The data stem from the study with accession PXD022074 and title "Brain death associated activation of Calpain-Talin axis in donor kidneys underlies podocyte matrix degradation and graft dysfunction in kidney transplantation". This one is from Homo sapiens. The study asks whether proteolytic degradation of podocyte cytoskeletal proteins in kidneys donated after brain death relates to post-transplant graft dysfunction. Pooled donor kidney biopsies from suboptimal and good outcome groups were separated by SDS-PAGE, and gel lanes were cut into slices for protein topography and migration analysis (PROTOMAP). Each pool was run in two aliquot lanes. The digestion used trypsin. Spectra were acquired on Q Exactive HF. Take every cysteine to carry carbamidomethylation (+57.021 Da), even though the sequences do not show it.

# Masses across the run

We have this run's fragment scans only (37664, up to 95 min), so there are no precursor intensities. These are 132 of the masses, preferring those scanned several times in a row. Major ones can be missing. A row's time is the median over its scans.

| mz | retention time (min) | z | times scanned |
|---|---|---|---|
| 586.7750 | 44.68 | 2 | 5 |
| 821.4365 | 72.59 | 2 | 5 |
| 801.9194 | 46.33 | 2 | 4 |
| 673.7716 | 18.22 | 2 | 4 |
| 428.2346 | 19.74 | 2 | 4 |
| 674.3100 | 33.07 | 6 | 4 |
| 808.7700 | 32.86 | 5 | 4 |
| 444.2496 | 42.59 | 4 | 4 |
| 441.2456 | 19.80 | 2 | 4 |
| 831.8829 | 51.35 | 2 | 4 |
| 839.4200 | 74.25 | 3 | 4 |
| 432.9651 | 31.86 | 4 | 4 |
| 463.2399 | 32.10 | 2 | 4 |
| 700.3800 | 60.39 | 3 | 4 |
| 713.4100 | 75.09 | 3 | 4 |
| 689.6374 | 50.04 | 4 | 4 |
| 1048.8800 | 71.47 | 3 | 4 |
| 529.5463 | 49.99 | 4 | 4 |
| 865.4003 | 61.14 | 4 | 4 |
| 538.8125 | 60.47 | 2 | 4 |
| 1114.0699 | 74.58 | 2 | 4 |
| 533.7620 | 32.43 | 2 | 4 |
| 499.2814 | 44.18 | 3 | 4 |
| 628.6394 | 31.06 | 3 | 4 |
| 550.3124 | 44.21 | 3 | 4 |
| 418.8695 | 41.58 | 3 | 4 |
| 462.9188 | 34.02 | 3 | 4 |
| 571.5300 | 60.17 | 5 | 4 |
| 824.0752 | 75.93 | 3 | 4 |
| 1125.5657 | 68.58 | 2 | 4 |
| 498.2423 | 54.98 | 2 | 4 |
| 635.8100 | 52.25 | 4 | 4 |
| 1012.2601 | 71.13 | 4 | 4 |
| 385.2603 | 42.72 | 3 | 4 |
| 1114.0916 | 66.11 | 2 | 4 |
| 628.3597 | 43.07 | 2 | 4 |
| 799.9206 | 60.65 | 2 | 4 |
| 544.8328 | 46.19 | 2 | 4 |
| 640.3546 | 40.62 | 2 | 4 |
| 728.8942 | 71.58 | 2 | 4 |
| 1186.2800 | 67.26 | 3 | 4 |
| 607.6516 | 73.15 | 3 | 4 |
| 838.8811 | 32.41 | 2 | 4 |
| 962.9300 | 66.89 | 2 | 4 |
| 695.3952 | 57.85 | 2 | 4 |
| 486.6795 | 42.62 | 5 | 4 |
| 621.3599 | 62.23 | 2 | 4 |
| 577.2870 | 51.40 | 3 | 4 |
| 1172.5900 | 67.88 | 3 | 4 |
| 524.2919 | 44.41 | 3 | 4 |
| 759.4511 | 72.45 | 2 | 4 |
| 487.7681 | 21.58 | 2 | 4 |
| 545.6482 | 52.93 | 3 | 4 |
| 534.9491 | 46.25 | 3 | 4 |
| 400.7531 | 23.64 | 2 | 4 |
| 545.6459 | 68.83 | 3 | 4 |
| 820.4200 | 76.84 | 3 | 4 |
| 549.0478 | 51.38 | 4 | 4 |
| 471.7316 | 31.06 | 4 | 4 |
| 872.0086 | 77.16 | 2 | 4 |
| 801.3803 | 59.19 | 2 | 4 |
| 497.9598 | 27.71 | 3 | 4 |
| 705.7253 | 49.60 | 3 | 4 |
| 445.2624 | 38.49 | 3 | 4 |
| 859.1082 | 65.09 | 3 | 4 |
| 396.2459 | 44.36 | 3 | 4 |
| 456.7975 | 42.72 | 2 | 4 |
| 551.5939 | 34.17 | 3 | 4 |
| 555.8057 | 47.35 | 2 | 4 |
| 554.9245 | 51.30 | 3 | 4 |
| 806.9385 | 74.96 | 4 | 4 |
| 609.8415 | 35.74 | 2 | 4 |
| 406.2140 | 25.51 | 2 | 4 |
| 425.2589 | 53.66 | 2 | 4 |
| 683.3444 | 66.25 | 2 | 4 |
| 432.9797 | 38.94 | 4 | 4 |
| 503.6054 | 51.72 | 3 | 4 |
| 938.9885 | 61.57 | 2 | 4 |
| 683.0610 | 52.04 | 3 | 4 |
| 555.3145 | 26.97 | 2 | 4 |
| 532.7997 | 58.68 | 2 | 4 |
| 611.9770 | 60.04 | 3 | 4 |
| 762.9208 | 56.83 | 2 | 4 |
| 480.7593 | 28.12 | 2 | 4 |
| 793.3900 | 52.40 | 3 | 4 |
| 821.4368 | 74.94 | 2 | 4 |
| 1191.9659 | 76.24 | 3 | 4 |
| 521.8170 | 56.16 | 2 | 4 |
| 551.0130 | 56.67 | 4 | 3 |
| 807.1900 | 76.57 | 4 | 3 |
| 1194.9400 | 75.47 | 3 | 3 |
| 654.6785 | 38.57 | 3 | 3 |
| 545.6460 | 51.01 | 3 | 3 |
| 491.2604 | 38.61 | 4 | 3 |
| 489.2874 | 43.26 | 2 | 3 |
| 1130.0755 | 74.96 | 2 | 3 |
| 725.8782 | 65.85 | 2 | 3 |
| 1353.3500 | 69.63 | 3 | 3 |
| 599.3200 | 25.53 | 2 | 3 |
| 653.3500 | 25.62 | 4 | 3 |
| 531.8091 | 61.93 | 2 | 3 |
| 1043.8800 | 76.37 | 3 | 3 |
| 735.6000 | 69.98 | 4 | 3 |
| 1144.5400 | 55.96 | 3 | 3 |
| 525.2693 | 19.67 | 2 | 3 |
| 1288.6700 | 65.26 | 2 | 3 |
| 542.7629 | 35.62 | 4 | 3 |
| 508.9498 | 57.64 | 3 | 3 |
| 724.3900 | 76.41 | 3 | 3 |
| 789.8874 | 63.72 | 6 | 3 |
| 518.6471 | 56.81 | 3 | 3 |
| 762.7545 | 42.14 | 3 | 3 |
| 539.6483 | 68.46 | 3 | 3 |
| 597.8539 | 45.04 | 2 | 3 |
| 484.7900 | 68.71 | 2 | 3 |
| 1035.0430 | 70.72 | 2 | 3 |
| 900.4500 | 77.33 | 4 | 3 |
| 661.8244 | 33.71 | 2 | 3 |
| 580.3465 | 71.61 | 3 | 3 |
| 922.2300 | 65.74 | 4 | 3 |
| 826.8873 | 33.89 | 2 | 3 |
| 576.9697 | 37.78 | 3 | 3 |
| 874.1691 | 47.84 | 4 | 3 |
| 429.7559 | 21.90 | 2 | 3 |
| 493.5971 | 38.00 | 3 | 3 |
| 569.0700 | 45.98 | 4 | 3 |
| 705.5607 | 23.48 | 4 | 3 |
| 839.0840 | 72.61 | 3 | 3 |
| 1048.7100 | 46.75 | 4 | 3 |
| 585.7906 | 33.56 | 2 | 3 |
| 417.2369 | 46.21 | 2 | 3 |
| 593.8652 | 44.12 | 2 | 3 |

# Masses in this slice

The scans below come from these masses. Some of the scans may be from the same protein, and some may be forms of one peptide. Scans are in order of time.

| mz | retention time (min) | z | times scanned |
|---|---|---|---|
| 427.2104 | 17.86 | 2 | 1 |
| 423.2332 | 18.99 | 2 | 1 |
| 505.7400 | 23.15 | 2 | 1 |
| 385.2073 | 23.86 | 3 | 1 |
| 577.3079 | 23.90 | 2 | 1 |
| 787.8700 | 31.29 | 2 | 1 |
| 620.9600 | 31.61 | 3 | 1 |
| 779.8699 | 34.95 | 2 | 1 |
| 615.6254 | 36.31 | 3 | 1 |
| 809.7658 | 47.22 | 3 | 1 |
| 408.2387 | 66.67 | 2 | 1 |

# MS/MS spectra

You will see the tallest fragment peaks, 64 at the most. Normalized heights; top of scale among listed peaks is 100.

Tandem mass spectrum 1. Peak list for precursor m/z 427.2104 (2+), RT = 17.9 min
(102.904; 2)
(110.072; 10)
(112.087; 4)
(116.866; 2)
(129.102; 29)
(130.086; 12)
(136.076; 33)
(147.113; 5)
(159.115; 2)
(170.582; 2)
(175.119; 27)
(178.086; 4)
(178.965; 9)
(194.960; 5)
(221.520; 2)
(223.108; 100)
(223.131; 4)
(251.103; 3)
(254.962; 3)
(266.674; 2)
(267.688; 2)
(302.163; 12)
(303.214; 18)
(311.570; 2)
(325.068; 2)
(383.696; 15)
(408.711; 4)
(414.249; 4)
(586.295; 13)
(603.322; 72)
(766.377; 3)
Peak labels: 112.087 -> R-NH3 immonium; 136.076 -> Y immonium; 175.119 -> y1; 223.108 -> a2; 251.103 -> b2; 302.163 -> y5++; 303.214 -> y2; 383.696 -> y6++; 414.249 -> y3-H2O; 586.295 -> y5-NH3; 603.322 -> y5; 766.377 -> y6
Shortlist:
  SYGNEKR [0.90]
From: Recombining binding protein suppressor of hairless (RBPJ, Q06330) (or a close relative)

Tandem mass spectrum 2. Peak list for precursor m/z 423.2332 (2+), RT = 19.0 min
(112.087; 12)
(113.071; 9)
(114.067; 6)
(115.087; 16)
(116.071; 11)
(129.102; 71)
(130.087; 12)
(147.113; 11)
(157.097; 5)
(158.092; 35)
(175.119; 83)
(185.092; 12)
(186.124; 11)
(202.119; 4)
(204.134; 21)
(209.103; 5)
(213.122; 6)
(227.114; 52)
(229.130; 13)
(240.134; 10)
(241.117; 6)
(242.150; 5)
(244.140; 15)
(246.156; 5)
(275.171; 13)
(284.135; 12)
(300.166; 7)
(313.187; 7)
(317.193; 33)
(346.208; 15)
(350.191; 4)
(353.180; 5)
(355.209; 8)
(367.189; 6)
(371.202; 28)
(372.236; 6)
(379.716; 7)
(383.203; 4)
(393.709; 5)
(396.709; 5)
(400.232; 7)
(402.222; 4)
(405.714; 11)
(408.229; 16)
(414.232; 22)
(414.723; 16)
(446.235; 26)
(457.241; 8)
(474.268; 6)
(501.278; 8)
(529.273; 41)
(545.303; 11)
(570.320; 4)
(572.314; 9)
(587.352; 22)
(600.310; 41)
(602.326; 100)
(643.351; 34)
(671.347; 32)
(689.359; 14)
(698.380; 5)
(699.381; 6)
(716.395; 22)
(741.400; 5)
Peak labels: 112.087 -> R-NH3 immonium; 129.102 -> internal-GV-CO; 157.097 -> internal-GV; 158.092 -> y1-NH3; 175.119 -> y1; 227.114 -> b2-NH3; 229.130 -> y2-NH3; 244.140 -> b2; 246.156 -> y2; 284.135 -> b3-NH3; 300.166 -> y3-NH3; 317.193 -> y3; 371.202 -> y7-NH3++; 372.236 -> a4; 379.716 -> y7++; 383.203 -> b4-NH3; 400.232 -> b4; 414.232 -> precursor-H2O++; 414.723 -> precursor-NH3++; 446.235 -> y4; 501.278 -> a5; 529.273 -> b5; 545.303 -> y5; 572.314 -> a6; 600.310 -> b6; 602.326 -> y6; 643.351 -> a7; 671.347 -> b7; 741.400 -> y7-NH3
Shortlist:
  SRGVEAAR [0.99]
From: Glucose-6-phosphate isomerase (GPI, P06744)

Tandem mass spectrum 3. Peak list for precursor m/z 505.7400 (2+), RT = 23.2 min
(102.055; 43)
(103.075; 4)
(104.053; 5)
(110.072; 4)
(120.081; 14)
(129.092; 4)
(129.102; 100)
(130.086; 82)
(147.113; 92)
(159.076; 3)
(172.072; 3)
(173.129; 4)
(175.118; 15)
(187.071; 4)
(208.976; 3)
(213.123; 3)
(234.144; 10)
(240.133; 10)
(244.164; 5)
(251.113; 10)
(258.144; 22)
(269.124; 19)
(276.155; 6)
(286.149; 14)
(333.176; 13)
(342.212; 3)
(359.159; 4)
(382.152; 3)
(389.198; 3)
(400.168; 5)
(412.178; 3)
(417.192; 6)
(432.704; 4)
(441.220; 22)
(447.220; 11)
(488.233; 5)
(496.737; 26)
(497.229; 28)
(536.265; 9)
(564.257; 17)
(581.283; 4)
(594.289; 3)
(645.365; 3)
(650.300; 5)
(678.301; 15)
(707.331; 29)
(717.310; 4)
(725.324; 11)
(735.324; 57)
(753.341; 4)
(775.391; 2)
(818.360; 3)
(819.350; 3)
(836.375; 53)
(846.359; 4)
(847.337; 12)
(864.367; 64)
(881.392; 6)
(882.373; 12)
Peak labels: 102.055 -> a1; 104.053 -> M immonium; 120.081 -> F immonium; 129.102 -> y1-H2O; 130.086 -> y1-NH3; 147.113 -> y1; 159.076 -> internal-GE-CO; 172.072 -> internal-NG; 187.071 -> internal-GE; 258.144 -> y2-H2O; 269.124 -> b2-NH3; 276.155 -> y2; 286.149 -> b2; 333.176 -> y3; 359.159 -> b6-H2O++; 389.198 -> a3; 400.168 -> b3-NH3; 417.192 -> b3; 432.704 -> y7-NH3++; 441.220 -> y7++; 447.220 -> y4; 496.737 -> precursor-H2O++; 497.229 -> precursor-NH3++; 536.265 -> a4; 564.257 -> b4; 594.289 -> y5; 678.301 -> b5; 707.331 -> a6; 717.310 -> b6-H2O; 725.324 -> y6; 735.324 -> b6; 836.375 -> a7; 846.359 -> b7-H2O; 847.337 -> b7-NH3; 864.367 -> b7
Shortlist:
  ERMFNGEK [0.99]
From: Glucose-6-phosphate isomerase (GPI, P06744)

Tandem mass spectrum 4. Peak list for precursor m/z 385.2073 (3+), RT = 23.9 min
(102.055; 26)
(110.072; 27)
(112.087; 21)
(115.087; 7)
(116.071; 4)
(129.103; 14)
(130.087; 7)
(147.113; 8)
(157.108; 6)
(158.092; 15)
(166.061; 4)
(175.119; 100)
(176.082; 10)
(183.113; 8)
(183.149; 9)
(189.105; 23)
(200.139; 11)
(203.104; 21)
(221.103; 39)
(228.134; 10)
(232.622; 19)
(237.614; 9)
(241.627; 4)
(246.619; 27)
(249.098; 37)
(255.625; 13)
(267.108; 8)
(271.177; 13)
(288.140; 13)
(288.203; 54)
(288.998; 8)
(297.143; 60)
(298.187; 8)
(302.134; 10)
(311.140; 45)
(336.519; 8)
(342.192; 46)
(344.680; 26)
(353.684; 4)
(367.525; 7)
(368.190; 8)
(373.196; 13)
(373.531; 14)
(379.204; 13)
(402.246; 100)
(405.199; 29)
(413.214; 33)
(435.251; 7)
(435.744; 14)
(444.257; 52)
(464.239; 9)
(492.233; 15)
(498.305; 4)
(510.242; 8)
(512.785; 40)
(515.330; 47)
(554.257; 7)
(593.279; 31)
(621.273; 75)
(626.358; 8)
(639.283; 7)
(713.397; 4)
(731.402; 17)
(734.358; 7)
Peak labels: 102.055 -> a1; 110.072 -> H immonium; 112.087 -> R-NH3 immonium; 157.108 -> y1-H2O; 158.092 -> y1-NH3; 175.119 -> y1; 200.139 -> internal-LN-CO; 203.104 -> b3-H2O++; 228.134 -> internal-LN; 246.619 -> b4-H2O++; 249.098 -> b2-H2O; 255.625 -> b4++; 267.108 -> b2; 271.177 -> y2-NH3; 288.203 -> y2; 311.140 -> b5-H2O++; 342.192 -> y8+++; 379.204 -> precursor-H2O+++; 402.246 -> y3; 405.199 -> b3-H2O; 435.251 -> y7-H2O++; 435.744 -> y7-NH3++; 444.257 -> y7++; 492.233 -> b4-H2O; 498.305 -> y4-NH3; 510.242 -> b4; 512.785 -> y8++; 515.330 -> y4; 621.273 -> b5-H2O; 626.358 -> y5-H2O; 639.283 -> b5; 713.397 -> y6-H2O; 731.402 -> y6; 734.358 -> b6-H2O
Shortlist:
  EHRSELNLR [0.99]
From: Glucose-6-phosphate isomerase (GPI, P06744)

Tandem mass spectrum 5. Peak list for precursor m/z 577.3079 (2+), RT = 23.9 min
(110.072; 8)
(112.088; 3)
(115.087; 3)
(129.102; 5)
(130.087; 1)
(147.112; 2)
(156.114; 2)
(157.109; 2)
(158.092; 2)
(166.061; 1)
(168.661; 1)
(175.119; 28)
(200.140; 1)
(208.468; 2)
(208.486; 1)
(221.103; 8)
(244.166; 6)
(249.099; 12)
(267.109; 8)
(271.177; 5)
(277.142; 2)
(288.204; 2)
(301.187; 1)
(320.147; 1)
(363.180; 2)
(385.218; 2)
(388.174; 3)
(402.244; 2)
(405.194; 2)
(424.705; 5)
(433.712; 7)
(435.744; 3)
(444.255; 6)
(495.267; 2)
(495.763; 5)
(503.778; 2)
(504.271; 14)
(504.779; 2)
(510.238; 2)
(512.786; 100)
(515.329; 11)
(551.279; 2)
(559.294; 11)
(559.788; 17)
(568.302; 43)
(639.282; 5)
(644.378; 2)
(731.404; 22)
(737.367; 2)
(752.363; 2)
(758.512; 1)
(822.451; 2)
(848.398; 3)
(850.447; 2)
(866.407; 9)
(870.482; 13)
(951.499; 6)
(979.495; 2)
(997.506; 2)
Same neutral mass as scan 4, in a different charge state and at about the same time. Shared peaks include that scan's b5, y1, y2, y3, y4, y6, y7++ and y8++.
Peak labels: 110.072 -> H immonium; 112.088 -> R-NH3 immonium; 157.109 -> y1-H2O; 158.092 -> y1-NH3; 175.119 -> y1; 249.099 -> b2-H2O; 267.109 -> b2; 271.177 -> y2-NH3; 288.204 -> y2; 320.147 -> b5++; 385.218 -> y3-NH3; 402.244 -> y3; 405.194 -> b3-H2O; 424.705 -> b7-H2O++; 433.712 -> b7++; 435.744 -> y7-NH3++; 444.255 -> y7++; 503.778 -> y8-H2O++; 504.271 -> y8-NH3++; 510.238 -> b4; 512.786 -> y8++; 515.329 -> y4; 568.302 -> precursor-H2O++; 639.282 -> b5; 644.378 -> y5; 731.404 -> y6; 752.363 -> b6; 848.398 -> b7-H2O; 866.407 -> b7; 870.482 -> y7-NH3; 951.499 -> a8; 979.495 -> b8
Shortlist:
  EHRSELNLR [0.99]
From: Glucose-6-phosphate isomerase (GPI, P06744)

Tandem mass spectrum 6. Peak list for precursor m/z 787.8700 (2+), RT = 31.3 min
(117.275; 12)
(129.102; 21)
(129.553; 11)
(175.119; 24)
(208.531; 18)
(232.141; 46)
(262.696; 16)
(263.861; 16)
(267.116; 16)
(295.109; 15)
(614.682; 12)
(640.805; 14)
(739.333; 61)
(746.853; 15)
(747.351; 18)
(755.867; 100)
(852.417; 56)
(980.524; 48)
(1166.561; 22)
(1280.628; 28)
Peak labels: 175.119 -> y1; 232.141 -> y2; 267.116 -> a2; 295.109 -> b2; 640.805 -> y11++; 739.333 -> y6; 755.867 -> precursor-CH4SO++; 852.417 -> y7; 980.524 -> y8; 1166.561 -> y10; 1280.628 -> y11
Shortlist:
  M(ox)FNGEKINYTEGR [0.99]
From: Glucose-6-phosphate isomerase (GPI, P06744)

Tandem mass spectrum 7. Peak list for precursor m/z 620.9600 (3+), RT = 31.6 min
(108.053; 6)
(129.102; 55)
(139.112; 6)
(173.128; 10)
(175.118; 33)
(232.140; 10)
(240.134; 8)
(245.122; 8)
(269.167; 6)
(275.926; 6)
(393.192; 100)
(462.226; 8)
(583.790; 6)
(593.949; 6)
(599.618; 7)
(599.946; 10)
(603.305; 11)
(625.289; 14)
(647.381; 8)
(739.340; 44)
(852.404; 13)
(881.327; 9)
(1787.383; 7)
Relative to scan 6, the neutral mass is about 286.13 Da heavier. Recurring here: that scan's y1, y2, y6 and y7.
Peak labels: 175.118 -> y1; 232.140 -> y2; 462.226 -> y4; 583.790 -> y10++; 599.618 -> precursor-CH4SO+++; 625.289 -> y5; 739.340 -> y6; 852.404 -> y7; 881.327 -> b7
Shortlist:
  ERM(ox)FN(deam)GEKINYTEGR [0.80]
  ERM(ox)FNGEKINYTEGR with an M+1 precursor [0.10]
The extra dalton could be deamidation or an isotope peak.
From: Glucose-6-phosphate isomerase (GPI, P06744)

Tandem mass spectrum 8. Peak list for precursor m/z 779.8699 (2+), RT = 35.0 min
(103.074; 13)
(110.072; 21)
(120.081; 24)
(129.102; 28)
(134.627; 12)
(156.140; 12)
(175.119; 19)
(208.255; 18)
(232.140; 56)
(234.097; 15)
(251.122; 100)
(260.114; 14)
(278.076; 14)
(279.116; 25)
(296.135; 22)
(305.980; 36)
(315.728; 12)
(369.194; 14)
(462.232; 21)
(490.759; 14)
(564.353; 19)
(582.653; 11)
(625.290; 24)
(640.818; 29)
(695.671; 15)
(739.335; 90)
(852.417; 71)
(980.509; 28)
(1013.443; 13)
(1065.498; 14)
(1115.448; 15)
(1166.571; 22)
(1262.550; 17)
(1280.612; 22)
Against scan 6, the neutral mass is about 16.00 Da lighter. Recurring here: scan 6's y1, y2, y6, y7, y8, y10, y11 and y11++. Moved by the same mass: that scan's b2 to 279.116.
Peak labels: 120.081 -> F immonium; 175.119 -> y1; 232.140 -> y2; 251.122 -> a2; 279.116 -> b2; 462.232 -> y4; 490.759 -> y8++; 625.290 -> y5; 640.818 -> y11++; 739.335 -> y6; 852.417 -> y7; 980.509 -> y8; 1166.571 -> y10; 1280.612 -> y11
Shortlist:
  MFNGEKINYTEGR [0.99]
From: Glucose-6-phosphate isomerase (GPI, P06744)

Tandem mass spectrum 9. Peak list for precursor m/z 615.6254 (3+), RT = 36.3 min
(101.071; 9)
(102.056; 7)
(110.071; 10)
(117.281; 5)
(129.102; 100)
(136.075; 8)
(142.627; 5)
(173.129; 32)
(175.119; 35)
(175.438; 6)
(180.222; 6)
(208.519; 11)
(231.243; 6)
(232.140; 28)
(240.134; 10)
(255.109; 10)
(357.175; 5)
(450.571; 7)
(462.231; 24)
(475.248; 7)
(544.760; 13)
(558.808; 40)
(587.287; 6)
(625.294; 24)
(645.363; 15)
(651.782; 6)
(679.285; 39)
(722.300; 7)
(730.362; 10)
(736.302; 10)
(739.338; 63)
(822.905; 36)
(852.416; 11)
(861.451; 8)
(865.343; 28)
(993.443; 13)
Compared with scan 8, the neutral mass is about 286.13 Da heavier. Recurring here: scan 8's y1, y2, y4, y5, y6 and y7.
Peak labels: 102.056 -> a1; 136.075 -> Y immonium; 175.119 -> y1; 232.140 -> y2; 462.231 -> y4; 544.760 -> b9-H2O++; 625.294 -> y5; 679.285 -> b5; 722.300 -> y6-NH3; 736.302 -> b6; 739.338 -> y6; 852.416 -> y7; 865.343 -> b7; 993.443 -> b8
Shortlist:
  ERMFN(deam)GEKINYTEGR [0.95]
From: Glucose-6-phosphate isomerase (GPI, P06744)

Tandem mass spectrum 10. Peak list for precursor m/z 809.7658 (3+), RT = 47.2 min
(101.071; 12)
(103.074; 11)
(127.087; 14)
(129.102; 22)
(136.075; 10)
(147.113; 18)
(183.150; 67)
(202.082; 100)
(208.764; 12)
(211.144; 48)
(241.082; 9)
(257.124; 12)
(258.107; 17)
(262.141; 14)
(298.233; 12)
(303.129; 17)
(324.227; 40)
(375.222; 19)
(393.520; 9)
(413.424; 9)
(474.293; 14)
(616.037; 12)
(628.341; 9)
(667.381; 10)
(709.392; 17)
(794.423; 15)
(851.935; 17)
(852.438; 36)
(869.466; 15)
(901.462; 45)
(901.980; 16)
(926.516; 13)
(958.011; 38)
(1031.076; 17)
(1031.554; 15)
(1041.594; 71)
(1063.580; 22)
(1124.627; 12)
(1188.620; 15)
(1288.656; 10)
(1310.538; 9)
Peak labels: 129.102 -> y1-H2O; 147.113 -> y1; 183.150 -> internal-PI-CO; 202.082 -> b2; 211.144 -> internal-PI; 262.141 -> y2; 303.129 -> b3; 324.227 -> internal-PIL; 375.222 -> y3; 474.293 -> y4; 794.423 -> y14++; 851.935 -> y15++; 869.466 -> y16-CH4SO++; 901.462 -> y16++; 926.516 -> y8-H2O; 958.011 -> y17++; 1041.594 -> y9; 1124.627 -> y10-CH4SO; 1188.620 -> y10
Shortlist:
  SNTPILVDGKDVM(ox)PEVNKVLDK [0.99]
From: Glucose-6-phosphate isomerase (GPI, P06744)

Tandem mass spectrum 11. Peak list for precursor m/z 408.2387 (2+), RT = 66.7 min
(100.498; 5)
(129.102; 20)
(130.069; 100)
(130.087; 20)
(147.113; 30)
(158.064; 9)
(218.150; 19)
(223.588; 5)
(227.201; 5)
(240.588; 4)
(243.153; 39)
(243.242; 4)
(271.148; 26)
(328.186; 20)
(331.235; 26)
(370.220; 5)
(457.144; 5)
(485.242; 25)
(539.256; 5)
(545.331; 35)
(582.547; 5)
Peak labels: 129.102 -> y1-H2O; 130.069 -> a1; 130.087 -> y1-NH3; 147.113 -> y1; 158.064 -> b1; 218.150 -> y2; 243.153 -> a2; 271.148 -> b2; 328.186 -> internal-LVD; 331.235 -> y3; 370.220 -> b3; 485.242 -> b4; 545.331 -> y5
Shortlist:
  (+26)-MLVDLAK [0.85]
  something unlisted [0.15]
From: Glucose-6-phosphate isomerase (GPI, P06744)

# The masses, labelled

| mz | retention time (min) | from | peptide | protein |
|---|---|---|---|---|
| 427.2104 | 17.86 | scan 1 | SYGNEKR | RBPJ (or a close relative) |
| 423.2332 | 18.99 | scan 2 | SRGVEAAR | GPI |
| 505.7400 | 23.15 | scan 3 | ERMFNGEK | GPI |
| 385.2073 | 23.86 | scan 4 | EHRSELNLR | GPI |
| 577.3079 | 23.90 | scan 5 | EHRSELNLR | GPI |
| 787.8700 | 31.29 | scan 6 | M(ox)FNGEKINYTEGR | GPI |
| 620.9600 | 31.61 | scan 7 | ERM(ox)FN(deam)GEKINYTEGR (uncertain) | GPI |
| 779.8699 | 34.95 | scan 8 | MFNGEKINYTEGR | GPI |
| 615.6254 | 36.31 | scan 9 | ERMFN(deam)GEKINYTEGR | GPI |
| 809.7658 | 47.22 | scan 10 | SNTPILVDGKDVM(ox)PEVNKVLDK | GPI |
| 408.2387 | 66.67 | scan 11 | (+26)-MLVDLAK | GPI |

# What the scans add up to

- Scans 2, 3, 4, 5, 6, 7, 8, 9, 10 and 11: 7 peptides of Glucose-6-phosphate isomerase (GPI, P06744). These scans cover residues 19-27, 67-96 and 107-128 of its 558 residues.